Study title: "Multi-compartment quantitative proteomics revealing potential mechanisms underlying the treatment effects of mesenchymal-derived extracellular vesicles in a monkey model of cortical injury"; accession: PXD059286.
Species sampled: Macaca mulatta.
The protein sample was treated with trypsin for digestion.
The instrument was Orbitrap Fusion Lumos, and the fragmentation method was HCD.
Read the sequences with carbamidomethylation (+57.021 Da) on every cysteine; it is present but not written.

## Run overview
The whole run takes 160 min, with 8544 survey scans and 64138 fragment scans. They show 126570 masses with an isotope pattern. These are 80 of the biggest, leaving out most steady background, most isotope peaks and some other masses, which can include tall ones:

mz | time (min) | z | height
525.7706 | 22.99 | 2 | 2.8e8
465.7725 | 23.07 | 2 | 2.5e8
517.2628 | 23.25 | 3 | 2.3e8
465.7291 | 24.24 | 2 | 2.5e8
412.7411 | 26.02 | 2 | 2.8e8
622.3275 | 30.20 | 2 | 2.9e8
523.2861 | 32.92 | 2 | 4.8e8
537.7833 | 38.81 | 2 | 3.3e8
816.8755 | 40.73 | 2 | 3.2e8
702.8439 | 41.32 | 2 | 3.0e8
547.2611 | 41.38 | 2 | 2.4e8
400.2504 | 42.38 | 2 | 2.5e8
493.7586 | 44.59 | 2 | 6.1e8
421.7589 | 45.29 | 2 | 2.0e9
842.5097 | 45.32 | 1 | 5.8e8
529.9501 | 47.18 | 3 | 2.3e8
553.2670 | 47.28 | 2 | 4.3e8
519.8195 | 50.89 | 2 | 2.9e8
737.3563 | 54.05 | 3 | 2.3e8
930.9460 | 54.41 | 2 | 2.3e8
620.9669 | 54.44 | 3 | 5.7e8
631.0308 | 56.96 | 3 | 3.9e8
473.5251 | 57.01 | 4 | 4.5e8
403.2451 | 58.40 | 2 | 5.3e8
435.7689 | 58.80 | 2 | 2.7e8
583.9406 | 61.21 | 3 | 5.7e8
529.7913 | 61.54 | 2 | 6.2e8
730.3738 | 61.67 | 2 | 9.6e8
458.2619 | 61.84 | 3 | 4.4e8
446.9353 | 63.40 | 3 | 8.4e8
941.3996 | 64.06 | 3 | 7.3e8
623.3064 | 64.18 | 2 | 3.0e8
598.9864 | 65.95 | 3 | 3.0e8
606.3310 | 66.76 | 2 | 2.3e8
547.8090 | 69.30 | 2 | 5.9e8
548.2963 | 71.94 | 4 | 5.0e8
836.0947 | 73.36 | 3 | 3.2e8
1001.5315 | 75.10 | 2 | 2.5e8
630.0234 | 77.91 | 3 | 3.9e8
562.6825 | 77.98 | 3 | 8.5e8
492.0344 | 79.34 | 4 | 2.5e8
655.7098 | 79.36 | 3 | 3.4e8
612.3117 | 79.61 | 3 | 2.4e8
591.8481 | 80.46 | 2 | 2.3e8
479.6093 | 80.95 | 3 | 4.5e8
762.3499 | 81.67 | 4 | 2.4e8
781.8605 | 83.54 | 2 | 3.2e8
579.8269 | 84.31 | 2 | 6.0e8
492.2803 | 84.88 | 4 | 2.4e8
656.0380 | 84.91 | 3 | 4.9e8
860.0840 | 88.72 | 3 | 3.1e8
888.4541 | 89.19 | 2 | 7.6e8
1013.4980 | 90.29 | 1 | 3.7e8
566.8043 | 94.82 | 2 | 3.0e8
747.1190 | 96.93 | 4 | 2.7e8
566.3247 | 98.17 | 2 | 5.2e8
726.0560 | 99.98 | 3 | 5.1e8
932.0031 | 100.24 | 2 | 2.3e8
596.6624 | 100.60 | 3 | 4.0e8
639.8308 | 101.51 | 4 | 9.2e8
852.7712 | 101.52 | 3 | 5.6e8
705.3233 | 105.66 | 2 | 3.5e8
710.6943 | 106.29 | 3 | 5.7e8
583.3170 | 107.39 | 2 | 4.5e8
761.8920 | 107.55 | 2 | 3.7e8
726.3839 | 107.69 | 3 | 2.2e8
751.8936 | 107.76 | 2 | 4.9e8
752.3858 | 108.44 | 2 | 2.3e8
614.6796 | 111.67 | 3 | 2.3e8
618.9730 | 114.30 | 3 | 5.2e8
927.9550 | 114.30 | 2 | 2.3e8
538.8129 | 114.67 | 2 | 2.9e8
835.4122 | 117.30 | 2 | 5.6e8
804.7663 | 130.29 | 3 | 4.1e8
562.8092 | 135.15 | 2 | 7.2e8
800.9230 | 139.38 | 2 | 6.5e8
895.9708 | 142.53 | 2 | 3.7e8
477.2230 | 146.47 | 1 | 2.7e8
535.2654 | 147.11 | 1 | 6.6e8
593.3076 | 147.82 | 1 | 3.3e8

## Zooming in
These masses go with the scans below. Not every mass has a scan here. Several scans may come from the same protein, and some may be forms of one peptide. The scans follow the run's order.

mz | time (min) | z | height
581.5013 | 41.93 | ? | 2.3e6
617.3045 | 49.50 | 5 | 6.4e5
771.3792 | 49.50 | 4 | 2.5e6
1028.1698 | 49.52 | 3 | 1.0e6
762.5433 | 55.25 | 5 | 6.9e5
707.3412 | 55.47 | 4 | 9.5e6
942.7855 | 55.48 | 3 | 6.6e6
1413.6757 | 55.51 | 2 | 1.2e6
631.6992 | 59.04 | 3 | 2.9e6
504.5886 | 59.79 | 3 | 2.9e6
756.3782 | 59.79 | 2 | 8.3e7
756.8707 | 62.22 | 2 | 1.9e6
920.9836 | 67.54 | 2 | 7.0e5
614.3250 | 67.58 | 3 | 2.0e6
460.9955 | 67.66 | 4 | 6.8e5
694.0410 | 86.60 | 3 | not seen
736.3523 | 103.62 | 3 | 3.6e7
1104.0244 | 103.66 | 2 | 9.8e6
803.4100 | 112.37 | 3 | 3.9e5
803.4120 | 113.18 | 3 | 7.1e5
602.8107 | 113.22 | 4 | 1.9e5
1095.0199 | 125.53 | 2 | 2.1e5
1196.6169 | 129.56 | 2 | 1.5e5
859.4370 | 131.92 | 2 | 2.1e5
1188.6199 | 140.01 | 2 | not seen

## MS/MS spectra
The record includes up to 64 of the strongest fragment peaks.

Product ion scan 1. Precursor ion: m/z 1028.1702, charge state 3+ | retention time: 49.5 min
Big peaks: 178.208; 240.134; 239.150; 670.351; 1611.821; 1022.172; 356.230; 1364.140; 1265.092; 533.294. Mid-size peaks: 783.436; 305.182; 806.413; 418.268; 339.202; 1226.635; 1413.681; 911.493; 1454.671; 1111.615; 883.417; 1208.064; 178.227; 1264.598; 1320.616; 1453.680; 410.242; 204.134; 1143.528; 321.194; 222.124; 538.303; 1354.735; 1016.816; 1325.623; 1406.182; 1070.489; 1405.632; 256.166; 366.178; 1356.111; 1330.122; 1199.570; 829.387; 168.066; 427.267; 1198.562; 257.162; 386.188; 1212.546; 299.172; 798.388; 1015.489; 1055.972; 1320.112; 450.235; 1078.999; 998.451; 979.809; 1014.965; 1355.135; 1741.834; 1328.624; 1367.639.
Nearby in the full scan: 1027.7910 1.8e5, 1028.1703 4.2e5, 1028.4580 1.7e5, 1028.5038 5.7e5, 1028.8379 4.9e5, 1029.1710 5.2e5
Identified fragments: 204.134 -> y2 +GK; 305.182 -> y3 +T; 418.268 -> y4 +I; 533.294 -> y5 +D; 670.351 -> y6 +H; 783.436 -> y7 +I; 911.493 -> y8 +Q; 1111.615 -> y10 +TV; 1226.635 -> y11 +D; 1354.735 -> y12 +K; 1611.821 -> y14 +PC; 806.413 -> y14++; 1014.965 -> y17++ +CQE; 1078.999 -> y18++ +Q; 1143.528 -> y19++ +E; 1208.064 -> y20++ +E; 1264.598 -> y21++ +L; 1328.624 -> y22++ +Q; 1364.140 -> y23++ +A; 1413.681 -> y24++ +V; 257.162 -> b2 +QK; 356.230 -> b3 +V; 427.267 -> b4 +A; 1070.489 -> y18-NH3++; 1320.112 -> y22-NH3++; 1355.135 -> y23-H2O++; 239.150 -> b2-H2O; 240.134 -> b2-NH3; 339.202 -> b3-NH3; 410.242 -> b4-NH3; 538.303 -> b5-NH3; 1325.623 -> b11-NH3; 1453.680 -> b12-H2O; 1454.671 -> b12-NH3; 1198.562 -> b20-NH3++; 1022.172 -> parent-H2O+++; 299.172 -> internal VAQ; 366.178 -> internal IHD; 386.188 -> internal PCK; 1265.092 -> y21++ 13C; 1320.616 -> y22-NH3++ 13C
Rank 1: QKVAQLEEQCQEPCKDTVQIHDITGK
Est. probability: 0.99
Protein: Fibrinogen gamma chain (FGG, F6UZ20)

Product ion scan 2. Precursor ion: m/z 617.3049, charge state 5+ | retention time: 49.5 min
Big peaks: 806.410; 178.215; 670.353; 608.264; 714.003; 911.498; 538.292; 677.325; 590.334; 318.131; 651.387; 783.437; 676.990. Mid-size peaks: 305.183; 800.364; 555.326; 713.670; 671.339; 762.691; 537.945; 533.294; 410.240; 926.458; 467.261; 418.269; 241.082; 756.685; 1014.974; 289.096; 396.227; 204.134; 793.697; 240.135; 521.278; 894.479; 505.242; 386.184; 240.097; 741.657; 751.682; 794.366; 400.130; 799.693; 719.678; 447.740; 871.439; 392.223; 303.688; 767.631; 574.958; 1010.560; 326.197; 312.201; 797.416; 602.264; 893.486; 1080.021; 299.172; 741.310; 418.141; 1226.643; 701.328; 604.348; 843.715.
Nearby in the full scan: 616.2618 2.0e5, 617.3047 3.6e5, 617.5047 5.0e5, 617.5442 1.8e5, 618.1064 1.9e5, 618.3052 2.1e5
The same neutral mass as scan 1, in a different charge state and at about the same time. Recurring here: scan 1's y4, y5, y6, y7, y8, y11, y14++ and y17++.
Identified fragments: 204.134 -> y2 +GK; 305.183 -> y3 +T; 418.269 -> y4 +I; 533.294 -> y5 +D; 670.353 -> y6 +H; 783.437 -> y7 +I; 392.223 -> y7++; 911.498 -> y8 +Q; 1010.560 -> y9 +V; 1226.643 -> y11 +DT; 806.410 -> y14++ +PCK; 537.945 -> y14+++; 1014.974 -> y17++ +CQE; 676.990 -> y17+++; 719.678 -> y18+++ +Q; 762.691 -> y19+++ +E; 555.326 -> b5; 893.486 -> y8-H2O; 894.479 -> y8-NH3; 447.740 -> y8-NH3++; 797.416 -> y14-H2O++; 926.458 -> y16-NH3++; 240.135 -> b2-NH3; 410.240 -> b4-NH3; 538.292 -> b5-NH3; 651.387 -> b6-NH3; 326.197 -> b6-NH3++; 289.096 -> internal QC; 299.172 -> internal VAQ; 386.184 -> internal PCK; 400.130 -> internal EQC-H2O; 418.141 -> internal EQC; 602.264 -> internal PCKDT; 701.328 -> internal PCKDTV; 677.325 -> y17+++ 13C
Rank 1: QKVAQLEEQCQEPCKDTVQIHDITGK
Est. probability: 0.99
Protein: Fibrinogen gamma chain (FGG, F6UZ20)

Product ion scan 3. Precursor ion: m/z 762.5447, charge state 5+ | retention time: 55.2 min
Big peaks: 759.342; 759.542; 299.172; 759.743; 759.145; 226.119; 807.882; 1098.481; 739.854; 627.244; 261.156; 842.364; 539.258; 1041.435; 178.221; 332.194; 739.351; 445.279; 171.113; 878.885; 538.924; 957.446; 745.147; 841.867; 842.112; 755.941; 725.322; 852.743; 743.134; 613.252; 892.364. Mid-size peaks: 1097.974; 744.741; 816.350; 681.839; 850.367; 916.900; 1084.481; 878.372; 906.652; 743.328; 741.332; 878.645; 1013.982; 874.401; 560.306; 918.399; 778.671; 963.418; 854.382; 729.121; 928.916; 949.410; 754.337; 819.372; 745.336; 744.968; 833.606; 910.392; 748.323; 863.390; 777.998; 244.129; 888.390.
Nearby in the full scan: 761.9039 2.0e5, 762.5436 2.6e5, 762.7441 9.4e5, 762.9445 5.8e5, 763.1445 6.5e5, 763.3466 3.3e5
Identified fragments: 261.156 -> y2 +NK; 332.194 -> y3 +A; 445.279 -> y4 +I; 560.306 -> y5 +D; 963.418 -> y8 +DCQ; 681.839 -> y12++; 739.351 -> y13++ +D; 807.882 -> y14++ +H; 538.924 -> y14+++; 852.743 -> y22+++; 171.113 -> b2 +VA; 299.172 -> b3 +Q; 1041.435 -> b17++; 1097.974 -> b18++ +I; 777.998 -> b19+++ +H; 816.350 -> b20+++ +D; 244.129 -> y2-NH3; 759.145 -> parent-NH3^5; 539.258 -> y14+++ 13C; 739.854 -> y13++ 13C; 759.342 -> parent-NH3^5 13C; 759.542 -> parent-NH3^5 13C2; 759.743 -> parent-NH3^5 13C3; 1098.481 -> b18++ 13C
Rank 1: VAQLEEQCQEPCKDTVQIHDITGKDCQDIANK with a calcium ion in place of two protons (+37.947 Da) (unlocalised)
Est. probability: 0.40
Protein: Fibrinogen gamma chain (FGG, F6UZ20), if the peptide is right

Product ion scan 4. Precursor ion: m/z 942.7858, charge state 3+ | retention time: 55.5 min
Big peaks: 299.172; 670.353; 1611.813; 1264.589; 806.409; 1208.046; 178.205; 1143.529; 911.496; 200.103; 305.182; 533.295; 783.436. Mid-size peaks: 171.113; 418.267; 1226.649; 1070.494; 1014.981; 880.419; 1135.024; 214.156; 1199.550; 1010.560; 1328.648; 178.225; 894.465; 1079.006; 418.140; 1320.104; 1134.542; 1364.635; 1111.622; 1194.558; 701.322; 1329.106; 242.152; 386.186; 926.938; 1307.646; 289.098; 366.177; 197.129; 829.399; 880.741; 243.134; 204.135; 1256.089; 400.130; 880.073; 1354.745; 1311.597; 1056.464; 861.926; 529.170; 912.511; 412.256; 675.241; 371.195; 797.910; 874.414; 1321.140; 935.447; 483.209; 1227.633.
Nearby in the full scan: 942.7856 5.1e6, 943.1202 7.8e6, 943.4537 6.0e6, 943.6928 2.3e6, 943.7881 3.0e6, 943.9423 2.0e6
Relative to scan 2, the neutral mass is about 256.15 Da lighter. Shared peaks include scan 2's y4, y5, y7, y8, y9, y11, y14++ and y17++. Shifted by that mass: scan 2's b5 to 299.172 (b3 here).
Identified fragments: 204.135 -> y2 +GK; 305.182 -> y3 +T; 418.267 -> y4 +I; 533.295 -> y5 +D; 783.436 -> y7 +IH; 911.496 -> y8 +Q; 1010.560 -> y9 +V; 1111.622 -> y10 +T; 1226.649 -> y11 +D; 1354.745 -> y12 +K; 1611.813 -> y14 +PC; 806.409 -> y14++; 1014.981 -> y17++ +CQE; 1143.529 -> y19++ +EQ; 1208.046 -> y20++ +E; 1264.589 -> y21++ +L; 171.113 -> b2 +VA; 299.172 -> b3 +Q; 412.256 -> b4 +L; 1079.006 -> b18++; 894.465 -> y8-NH3; 861.926 -> y15-H2O++; 1135.024 -> y19-NH3++; 1199.550 -> y20-NH3++; 1256.089 -> y21-NH3++; 1320.104 -> y22-NH3++; 1070.494 -> b18-NH3++; 200.103 -> internal AQ; 214.156 -> internal QL-CO; 242.152 -> internal QL; 243.134 -> internal LE; 289.098 -> internal QC; 366.177 -> internal IHD; 371.195 -> internal QLE; 386.186 -> internal PCK; 400.130 -> internal EQC-H2O; 418.140 -> internal EQC
Rank 1: VAQLEEQCQEPCKDTVQIHDITGK
Est. probability: 0.99
Protein: Fibrinogen gamma chain (FGG, F6UZ20)

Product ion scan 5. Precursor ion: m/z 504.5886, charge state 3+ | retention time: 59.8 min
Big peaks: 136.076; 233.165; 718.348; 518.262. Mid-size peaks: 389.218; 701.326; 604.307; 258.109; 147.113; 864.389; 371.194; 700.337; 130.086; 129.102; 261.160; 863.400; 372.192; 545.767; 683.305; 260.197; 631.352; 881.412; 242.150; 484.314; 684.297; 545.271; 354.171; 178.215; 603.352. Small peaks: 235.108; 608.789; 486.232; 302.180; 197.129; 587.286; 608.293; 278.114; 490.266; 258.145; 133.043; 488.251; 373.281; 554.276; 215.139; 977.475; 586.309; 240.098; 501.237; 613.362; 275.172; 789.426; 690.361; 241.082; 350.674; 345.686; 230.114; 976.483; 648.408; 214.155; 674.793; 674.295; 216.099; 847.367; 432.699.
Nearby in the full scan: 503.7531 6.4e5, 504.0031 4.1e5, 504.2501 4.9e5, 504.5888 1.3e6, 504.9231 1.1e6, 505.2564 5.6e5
Identified fragments: 147.113 -> y1 +K; 275.172 -> y2 +Q; 604.307 -> y5 +TNN; 718.348 -> y6 +N; 881.412 -> y7 +Y; 261.160 -> b2 +FL; 389.218 -> b3 +Q; 518.262 -> b4 +E; 631.352 -> b5 +I; 129.102 -> y1-H2O; 130.086 -> y1-NH3; 258.145 -> y2-NH3; 486.232 -> y4-NH3; 700.337 -> y6-H2O; 701.326 -> y6-NH3; 350.674 -> y6-H2O++; 863.400 -> y7-H2O; 864.389 -> y7-NH3; 432.699 -> y7-NH3++; 976.483 -> y8-H2O; 977.475 -> y8-NH3; 372.192 -> b3-NH3; 501.237 -> b4-NH3; 233.165 -> a2; 490.266 -> a4; 603.352 -> a5; 214.155 -> internal LQ-CO; 216.099 -> internal NT; 230.114 -> internal QE-CO; 240.098 -> internal QE-H2O; 242.150 -> internal LQ; 258.109 -> internal QE; 278.114 -> internal YN; 371.194 -> internal LQE; 136.076 -> Y immonium
Rank 1: FLQEIYNTNNQK
Est. probability: 0.99
Protein: Fibrinogen gamma chain (FGG, F6UZ20)

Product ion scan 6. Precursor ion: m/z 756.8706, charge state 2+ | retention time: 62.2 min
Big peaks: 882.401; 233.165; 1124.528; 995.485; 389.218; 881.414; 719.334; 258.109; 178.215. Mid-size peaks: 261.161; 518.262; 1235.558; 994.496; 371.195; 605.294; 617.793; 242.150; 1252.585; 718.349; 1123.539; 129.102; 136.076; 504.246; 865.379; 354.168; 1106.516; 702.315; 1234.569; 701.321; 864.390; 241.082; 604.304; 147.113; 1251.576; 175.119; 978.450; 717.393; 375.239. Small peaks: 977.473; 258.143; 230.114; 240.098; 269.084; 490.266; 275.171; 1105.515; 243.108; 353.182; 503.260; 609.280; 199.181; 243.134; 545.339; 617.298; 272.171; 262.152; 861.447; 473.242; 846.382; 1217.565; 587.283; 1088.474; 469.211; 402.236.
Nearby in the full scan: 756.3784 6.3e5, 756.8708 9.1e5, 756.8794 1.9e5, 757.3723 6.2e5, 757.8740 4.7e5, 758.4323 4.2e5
Against scan 5, the neutral mass is about 0.98 Da heavier. Shared peaks include that scan's b2, b3, b4, y1 and y2. Moved by the same mass: scan 5's y5 to 605.294, y6 to 719.334, y7 to 882.401.
Identified fragments: 147.113 -> y1 +K; 275.171 -> y2 +Q; 504.246 -> y4 +N(deam)N; 605.294 -> y5 +T; 719.334 -> y6 +N; 882.401 -> y7 +Y; 995.485 -> y8 +I; 1252.585 -> y10 +QE; 261.161 -> b2 +FL; 389.218 -> b3 +Q; 518.262 -> b4 +E; 1124.528 -> b9; 129.102 -> y1-H2O; 258.143 -> y2-NH3; 587.283 -> y5-H2O; 701.321 -> y6-H2O; 702.315 -> y6-NH3; 864.390 -> y7-H2O; 865.379 -> y7-NH3; 977.473 -> y8-H2O; 978.450 -> y8-NH3; 1234.569 -> y10-H2O; 1235.558 -> y10-NH3; 617.793 -> y10-H2O++; 1106.516 -> b9-H2O; 233.165 -> a2; 490.266 -> a4; 230.114 -> internal QE-CO; 240.098 -> internal QE-H2O; 242.150 -> internal LQ; 243.108 -> internal NQ; 243.134 -> internal EI; 258.109 -> internal QE; 353.182 -> internal LQE-H2O; 371.195 -> internal LQE; 136.076 -> Y immonium
Rank 1: FLQEIYNTN(deam)NQK
Est. probability: 0.60
Not ruled out: FLQEIYNTNN(deam)QK, probability 0.35; FLQEIYN(deam)TNNQK, probability 0.05
Positional isomers that this scan does not fully resolve.
Protein: Fibrinogen gamma chain (FGG, F6UZ20)

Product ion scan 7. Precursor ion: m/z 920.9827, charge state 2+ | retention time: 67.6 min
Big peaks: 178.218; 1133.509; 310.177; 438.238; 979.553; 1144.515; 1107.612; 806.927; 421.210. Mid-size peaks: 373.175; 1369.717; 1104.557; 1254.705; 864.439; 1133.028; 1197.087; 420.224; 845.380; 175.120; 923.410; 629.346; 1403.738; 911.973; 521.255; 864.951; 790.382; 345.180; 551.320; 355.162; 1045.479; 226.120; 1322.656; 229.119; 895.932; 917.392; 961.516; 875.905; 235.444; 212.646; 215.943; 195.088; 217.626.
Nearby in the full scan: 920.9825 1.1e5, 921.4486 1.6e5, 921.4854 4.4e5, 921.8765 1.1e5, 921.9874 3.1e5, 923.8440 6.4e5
Identified fragments: 310.177 -> y2 +YK; 438.238 -> y3 +Q; 551.320 -> y4 +I; 979.553 -> y7 +KNW; 1107.612 -> y8 +K; 1254.705 -> y9 +F; 1369.717 -> y10 +D; 806.927 -> y13++ +GSV; 864.439 -> y14++ +D; 229.119 -> b2 +LD; 373.175 -> b4 +GS; 1104.557 -> b10; 1403.738 -> b12 +WI; 420.224 -> y3-H2O; 421.210 -> y3-NH3; 355.162 -> b4-H2O; 345.180 -> a4; 911.973 -> parent-H2O++
Rank 1: LDGSVDFKKNWIQYK
Est. probability: 0.99
Protein: Fibrinogen gamma chain (FGG, F6UZ20)

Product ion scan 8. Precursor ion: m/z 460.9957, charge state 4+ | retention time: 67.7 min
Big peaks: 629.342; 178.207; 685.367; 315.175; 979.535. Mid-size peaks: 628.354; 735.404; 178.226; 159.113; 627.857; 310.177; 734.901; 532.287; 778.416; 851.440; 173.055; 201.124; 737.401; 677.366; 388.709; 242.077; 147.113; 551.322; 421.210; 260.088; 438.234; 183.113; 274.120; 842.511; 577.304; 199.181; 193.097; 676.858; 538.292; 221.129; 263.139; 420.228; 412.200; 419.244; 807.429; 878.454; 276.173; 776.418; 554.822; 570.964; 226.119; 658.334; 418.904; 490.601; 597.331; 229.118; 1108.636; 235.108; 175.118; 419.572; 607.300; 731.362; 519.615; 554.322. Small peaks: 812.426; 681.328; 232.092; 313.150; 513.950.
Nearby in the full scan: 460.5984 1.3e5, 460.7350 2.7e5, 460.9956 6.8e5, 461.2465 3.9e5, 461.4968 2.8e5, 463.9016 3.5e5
Same neutral mass as scan 7, at another charge and at about the same time. Recurring here: that scan's b2, y2, y3, y4 and y7.
Identified fragments: 147.113 -> y1 +K; 310.177 -> y2 +Y; 438.234 -> y3 +Q; 551.322 -> y4 +I; 737.401 -> y5 +W; 851.440 -> y6 +N; 979.535 -> y7 +K; 554.322 -> y8++ +K; 627.857 -> y9++ +F; 418.904 -> y9+++; 685.367 -> y10++ +D; 734.901 -> y11++ +V; 778.416 -> y12++ +S; 538.292 -> y13+++ +G; 229.118 -> b2 +LD; 420.228 -> y3-H2O; 421.210 -> y3-NH3; 676.858 -> y10-NH3++; 201.124 -> a2; 242.077 -> internal DGS-H2O; 260.088 -> internal DGS; 554.822 -> y8++ 13C; 628.354 -> y9++ 13C; 677.366 -> y10-NH3++ 13C; 735.404 -> y11++ 13C
Rank 1: LDGSVDFKKNWIQYK
Est. probability: 0.99
Protein: Fibrinogen gamma chain (FGG, F6UZ20)

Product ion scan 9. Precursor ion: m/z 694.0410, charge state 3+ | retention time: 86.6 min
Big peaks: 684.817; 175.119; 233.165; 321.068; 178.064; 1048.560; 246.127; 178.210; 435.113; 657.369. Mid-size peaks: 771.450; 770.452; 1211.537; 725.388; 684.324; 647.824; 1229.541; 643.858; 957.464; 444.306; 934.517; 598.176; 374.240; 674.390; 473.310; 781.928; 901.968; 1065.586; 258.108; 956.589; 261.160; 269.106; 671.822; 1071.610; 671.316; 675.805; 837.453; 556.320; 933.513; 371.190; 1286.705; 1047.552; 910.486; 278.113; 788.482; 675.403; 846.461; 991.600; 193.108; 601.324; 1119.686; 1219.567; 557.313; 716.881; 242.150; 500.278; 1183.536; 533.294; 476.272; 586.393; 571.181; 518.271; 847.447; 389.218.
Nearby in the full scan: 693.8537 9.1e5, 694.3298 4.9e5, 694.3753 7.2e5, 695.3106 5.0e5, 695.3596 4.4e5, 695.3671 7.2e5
Compared with scan 5, the neutral mass is about 568.36 Da heavier. The peaks in common include that scan's b2 and b3. Shifted by that mass: scan 5's y6 to 1286.705 (y11 here).
Identified fragments: 374.240 -> y3 +NLK; 473.310 -> y4 +V; 586.393 -> y5 +I; 956.589 -> y8 +NQK; 1071.610 -> y9 +N(deam); 1286.705 -> y11 +NT; 643.858 -> y11++; 725.388 -> y12++ +Y; 781.928 -> y13++ +I; 846.461 -> y14++ +E; 910.486 -> y15++ +Q; 261.160 -> b2 +FL; 389.218 -> b3 +Q; 716.881 -> y12-NH3++; 837.453 -> y14-H2O++; 901.968 -> b15-H2O++; 233.165 -> a2; 371.190 -> internal LQE
Rank 1: FLQEIYNTN(deam)NQKIVNLK
Est. probability: 0.85
Not ruled out: FLQEIYN(deam)TNNQKIVNLK, probability 0.10
Positional isomers that this scan does not fully resolve.
Protein: Fibrinogen gamma chain (FGG, F6UZ20)

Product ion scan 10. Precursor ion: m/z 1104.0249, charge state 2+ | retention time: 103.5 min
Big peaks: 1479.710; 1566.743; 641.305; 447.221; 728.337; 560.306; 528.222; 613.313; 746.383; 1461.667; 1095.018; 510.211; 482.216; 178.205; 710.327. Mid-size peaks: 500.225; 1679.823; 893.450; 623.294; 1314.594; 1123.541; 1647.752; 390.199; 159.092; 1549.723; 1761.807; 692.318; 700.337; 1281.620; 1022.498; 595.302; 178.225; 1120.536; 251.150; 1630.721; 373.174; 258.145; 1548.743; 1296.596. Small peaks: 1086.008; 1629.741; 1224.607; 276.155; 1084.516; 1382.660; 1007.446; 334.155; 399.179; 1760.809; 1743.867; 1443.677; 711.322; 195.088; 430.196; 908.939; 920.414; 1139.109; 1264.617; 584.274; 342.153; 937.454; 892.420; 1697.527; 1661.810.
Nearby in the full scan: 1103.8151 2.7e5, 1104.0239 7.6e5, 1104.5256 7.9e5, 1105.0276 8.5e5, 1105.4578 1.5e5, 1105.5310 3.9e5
Identified fragments: 276.155 -> y2 +EK; 390.199 -> y3 +N; 447.221 -> y4 +G; 560.306 -> y5 +L; 746.383 -> y6 +W; 893.450 -> y7 +F; 1022.498 -> y8 +E; 1123.541 -> y9 +T; 1224.607 -> y10 +T; 1281.620 -> y11 +G; 1382.660 -> y12 +T; 1479.710 -> y13 +P; 1566.743 -> y14 +S; 1679.823 -> y15 +L; 908.939 -> y16++ +H; 937.454 -> y17++ +G; 528.222 -> b5; 641.305 -> b6 +L; 728.337 -> b7 +S; 1084.516 -> b11; 1314.594 -> b13 +TE; 1461.667 -> b14 +F; 1647.752 -> b15 +W; 1760.809 -> b16 +L; 258.145 -> y2-H2O; 373.174 -> y3-NH3; 430.196 -> y4-NH3; 1548.743 -> y14-H2O; 1549.723 -> y14-NH3; 1661.810 -> y15-H2O; 510.211 -> b5-H2O; 623.294 -> b6-H2O; 710.327 -> b7-H2O; 584.274 -> b12-H2O++; 1296.596 -> b13-H2O; 1443.677 -> b14-H2O; 1629.741 -> b15-H2O; 500.225 -> a5; 613.313 -> a6; 1095.018 -> parent-H2O++; 195.088 -> internal GH; 251.150 -> internal HL; 334.155 -> internal FW; 399.179 -> internal GFGH; 159.092 -> W immonium; 1761.807 -> b16 13C
Rank 1: EGFGHLSPTGTTEFWLGNEK
Est. probability: 0.99
Protein: Fibrinogen gamma chain (FGG, F6UZ20)

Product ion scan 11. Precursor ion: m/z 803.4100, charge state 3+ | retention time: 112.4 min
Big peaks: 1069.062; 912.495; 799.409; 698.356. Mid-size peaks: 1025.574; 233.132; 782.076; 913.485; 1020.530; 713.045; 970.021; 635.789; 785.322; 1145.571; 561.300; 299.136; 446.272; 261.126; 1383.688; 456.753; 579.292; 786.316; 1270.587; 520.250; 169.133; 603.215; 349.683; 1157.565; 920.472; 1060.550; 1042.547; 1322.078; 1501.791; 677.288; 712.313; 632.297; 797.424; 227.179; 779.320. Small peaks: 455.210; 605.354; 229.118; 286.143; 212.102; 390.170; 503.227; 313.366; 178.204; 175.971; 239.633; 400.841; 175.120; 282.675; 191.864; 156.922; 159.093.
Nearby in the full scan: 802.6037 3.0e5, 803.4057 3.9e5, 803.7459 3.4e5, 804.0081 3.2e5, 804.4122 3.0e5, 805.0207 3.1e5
Identified fragments: 175.120 -> y1 +R; 446.272 -> y4 +ASI; 561.300 -> y5 +D; 698.356 -> y6 +H; 349.683 -> y6++; 799.409 -> y7 +T; 912.495 -> y8 +L; 456.753 -> y8++; 1025.574 -> y9 +I; 605.354 -> y11++ +AL; 1501.791 -> y13 +YE; 261.126 -> b2 +M(ox)L; 390.170 -> b3 +E; 632.297 -> b5 +EI; 779.320 -> b6 +M(ox); 1270.587 -> b10; 635.789 -> b10++; 233.132 -> a2; 782.076 -> parent-CH4SO+++
Rank 1: M(ox)LEEIM(ox)KYEALILTHDASIR
Est. probability: 0.99
Protein: Fibrinogen gamma chain (FGG, F6UZ20)

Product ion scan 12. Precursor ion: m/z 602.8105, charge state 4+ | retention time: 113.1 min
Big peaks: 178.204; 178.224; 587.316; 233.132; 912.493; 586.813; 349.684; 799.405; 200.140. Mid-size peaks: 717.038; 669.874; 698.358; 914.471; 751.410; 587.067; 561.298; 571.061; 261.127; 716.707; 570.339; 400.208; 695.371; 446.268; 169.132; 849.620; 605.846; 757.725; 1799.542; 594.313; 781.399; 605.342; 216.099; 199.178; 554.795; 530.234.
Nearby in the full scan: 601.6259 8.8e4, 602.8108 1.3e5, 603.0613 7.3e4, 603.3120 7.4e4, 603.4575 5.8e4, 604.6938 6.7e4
Same neutral mass as scan 11, at another charge. The peaks in common include that scan's b2, y4, y5, y6, y6++, y7, y8 and y11++.
Identified fragments: 446.268 -> y4; 561.298 -> y5 +D; 698.358 -> y6 +H; 349.684 -> y6++; 799.405 -> y7 +T; 400.208 -> y7++; 912.493 -> y8 +L; 605.342 -> y11++ +ALI; 669.874 -> y12++ +E; 751.410 -> y13++ +Y; 716.707 -> y18+++; 261.127 -> b2 +M(ox)L; 781.399 -> y7-H2O; 233.132 -> a2; 586.813 -> parent-CH4SO++++; 587.067 -> parent-CH4SO++++ 13C; 587.316 -> parent-CH4SO++++ 13C2; 605.846 -> y11++ 13C; 717.038 -> y18+++ 13C
Rank 1: M(ox)LEEIM(ox)KYEALILTHDASIR
Est. probability: 0.90
Protein: Fibrinogen gamma chain (FGG, F6UZ20)

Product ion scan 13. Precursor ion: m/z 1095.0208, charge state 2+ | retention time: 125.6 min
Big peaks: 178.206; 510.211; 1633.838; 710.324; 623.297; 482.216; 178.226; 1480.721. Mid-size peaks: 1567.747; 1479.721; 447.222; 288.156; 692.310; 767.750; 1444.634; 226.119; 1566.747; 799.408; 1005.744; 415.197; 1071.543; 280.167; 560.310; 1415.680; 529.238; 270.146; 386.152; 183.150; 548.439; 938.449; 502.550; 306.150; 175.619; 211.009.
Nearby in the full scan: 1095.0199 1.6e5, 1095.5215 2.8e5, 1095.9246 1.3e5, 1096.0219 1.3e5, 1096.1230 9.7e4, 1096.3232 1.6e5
Identified fragments: 447.222 -> y4; 560.310 -> y5 +L; 1479.721 -> y13; 1566.747 -> y14 +S; 510.211 -> b5; 623.297 -> b6 +L; 710.324 -> b7 +S; 692.310 -> b7-H2O; 482.216 -> a5; 1480.721 -> y13 13C; 1567.747 -> y14 13C
Rank 1: E(-h2o)GFGHLSPTGTTEFWLGNEK
Est. probability: 0.35
Protein: Fibrinogen gamma chain (FGG, F6UZ20), if the peptide is right

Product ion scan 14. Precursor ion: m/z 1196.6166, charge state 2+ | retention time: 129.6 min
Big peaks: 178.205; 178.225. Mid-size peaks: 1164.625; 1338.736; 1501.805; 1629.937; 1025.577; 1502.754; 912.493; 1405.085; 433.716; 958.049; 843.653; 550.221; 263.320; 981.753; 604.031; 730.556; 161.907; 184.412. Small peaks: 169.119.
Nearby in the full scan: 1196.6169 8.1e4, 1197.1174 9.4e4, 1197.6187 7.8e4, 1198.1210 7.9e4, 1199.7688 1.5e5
Identified fragments: 912.493 -> y8; 1025.577 -> y9 +I; 1338.736 -> y12 +EAL; 1501.805 -> y13 +Y
Rank 1: M(ox)LEEIMKYEALILTHDASIR
Est. probability: 0.35
Not ruled out: MLEEIM(ox)KYEALILTHDASIR, probability 0.25
Positional isomers that this scan does not fully resolve.
Protein: Fibrinogen gamma chain (FGG, F6UZ20), if the peptide is right

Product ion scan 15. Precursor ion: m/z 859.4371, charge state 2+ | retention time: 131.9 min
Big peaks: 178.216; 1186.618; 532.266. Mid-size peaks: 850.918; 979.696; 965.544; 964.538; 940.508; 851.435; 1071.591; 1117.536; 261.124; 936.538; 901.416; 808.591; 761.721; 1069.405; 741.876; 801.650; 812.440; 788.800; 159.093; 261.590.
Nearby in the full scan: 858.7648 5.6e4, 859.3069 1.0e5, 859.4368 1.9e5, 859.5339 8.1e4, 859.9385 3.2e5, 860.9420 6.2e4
Identified fragments: 532.266 -> y4; 1117.536 -> y9; 261.124 -> b2 +PY; 1071.591 -> b9; 1186.618 -> b10 +D; 812.440 -> b7-NH3; 159.093 -> W immonium
Rank 1: PYALRVELEDWNGR
Est. probability: 0.90
Protein: Fibrinogen gamma chain (FGG, F6UZ20)

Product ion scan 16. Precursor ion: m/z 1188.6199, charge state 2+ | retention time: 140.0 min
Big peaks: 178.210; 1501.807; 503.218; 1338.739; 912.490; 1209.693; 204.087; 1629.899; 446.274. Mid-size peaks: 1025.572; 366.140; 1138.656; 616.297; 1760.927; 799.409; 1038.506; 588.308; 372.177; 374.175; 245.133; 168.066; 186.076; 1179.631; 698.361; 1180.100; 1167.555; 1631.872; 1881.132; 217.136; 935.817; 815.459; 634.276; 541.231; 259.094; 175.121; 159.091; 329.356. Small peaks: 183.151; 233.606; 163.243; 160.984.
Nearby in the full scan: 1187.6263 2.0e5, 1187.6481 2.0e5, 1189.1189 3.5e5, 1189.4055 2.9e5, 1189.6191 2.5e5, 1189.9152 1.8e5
Compared with scan 11, this peptide measures about 31.98 Da lighter. Recurring here: scan 11's y1, y4, y6, y7, y8, y9 and y13.
Identified fragments: 175.121 -> y1 +R; 446.274 -> y4 +ASI; 698.361 -> y6 +HD; 799.409 -> y7 +T; 912.490 -> y8 +L; 1025.572 -> y9 +I; 1138.656 -> y10 +L; 1209.693 -> y11 +A; 1338.739 -> y12 +E; 1501.807 -> y13 +Y; 1629.899 -> y14 +K; 815.459 -> y14++; 1760.927 -> y15 +M; 245.133 -> b2 +ML; 374.175 -> b3 +E; 503.218 -> b4 +E; 616.297 -> b5 +I; 1038.506 -> b8 +MKY; 1167.555 -> b9 +E; 217.136 -> a2; 588.308 -> a5; 1179.631 -> parent-H2O++; 1180.100 -> parent-NH3++; 259.094 -> internal EE; 372.177 -> internal LEE
Rank 1: MLEEIMKYEALILTHDASIR
Est. probability: 0.99
Protein: Fibrinogen gamma chain (FGG, F6UZ20)

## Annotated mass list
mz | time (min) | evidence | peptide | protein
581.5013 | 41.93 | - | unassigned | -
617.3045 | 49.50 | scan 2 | QKVAQLEEQCQEPCKDTVQIHDITGK | FGG
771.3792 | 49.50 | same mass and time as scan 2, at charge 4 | QKVAQLEEQCQEPCKDTVQIHDITGK | FGG
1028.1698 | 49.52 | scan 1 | QKVAQLEEQCQEPCKDTVQIHDITGK | FGG
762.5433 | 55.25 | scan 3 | VAQLEEQCQEPCKDTVQIHDITGKDCQDIANK with a calcium ion in place of two protons (+37.947 Da) (unlocalised) (only a guess) | FGG, if the peptide is right
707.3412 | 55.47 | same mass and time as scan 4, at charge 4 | VAQLEEQCQEPCKDTVQIHDITGK | FGG
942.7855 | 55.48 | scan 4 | VAQLEEQCQEPCKDTVQIHDITGK | FGG
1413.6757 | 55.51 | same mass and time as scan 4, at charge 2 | VAQLEEQCQEPCKDTVQIHDITGK | FGG
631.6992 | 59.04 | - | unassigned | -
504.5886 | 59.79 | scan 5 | FLQEIYNTNNQK | FGG
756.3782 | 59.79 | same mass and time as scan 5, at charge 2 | FLQEIYNTNNQK | FGG
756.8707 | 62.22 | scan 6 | FLQEIYNTN(deam)NQK (site uncertain) | FGG
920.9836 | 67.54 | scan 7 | LDGSVDFKKNWIQYK | FGG
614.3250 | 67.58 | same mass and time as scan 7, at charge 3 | LDGSVDFKKNWIQYK | FGG
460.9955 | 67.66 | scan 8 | LDGSVDFKKNWIQYK | FGG
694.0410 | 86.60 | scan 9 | FLQEIYNTN(deam)NQKIVNLK (site uncertain) | FGG
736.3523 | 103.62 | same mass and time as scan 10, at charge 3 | EGFGHLSPTGTTEFWLGNEK | FGG
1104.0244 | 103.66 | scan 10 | EGFGHLSPTGTTEFWLGNEK | FGG
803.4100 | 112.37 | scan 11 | M(ox)LEEIM(ox)KYEALILTHDASIR | FGG
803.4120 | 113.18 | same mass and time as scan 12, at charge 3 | M(ox)LEEIM(ox)KYEALILTHDASIR | FGG
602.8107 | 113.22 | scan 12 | M(ox)LEEIM(ox)KYEALILTHDASIR | FGG
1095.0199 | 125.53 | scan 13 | E(-h2o)GFGHLSPTGTTEFWLGNEK (only a guess) | FGG, if the peptide is right
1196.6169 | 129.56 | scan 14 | M(ox)LEEIMKYEALILTHDASIR (only a guess) | FGG, if the peptide is right
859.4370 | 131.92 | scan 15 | PYALRVELEDWNGR | FGG
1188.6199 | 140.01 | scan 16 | MLEEIMKYEALILTHDASIR | FGG

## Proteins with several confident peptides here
- Scans 1, 2, 4, 5, 6, 7, 8, 9, 10, 11, 12, 15 and 16: 8 peptides of Fibrinogen gamma chain (FGG, F6UZ20). These scans cover residues 115-177, 224-258 and 269-282 of its 437 residues. Scans 3, 13 and 14 may belong here too.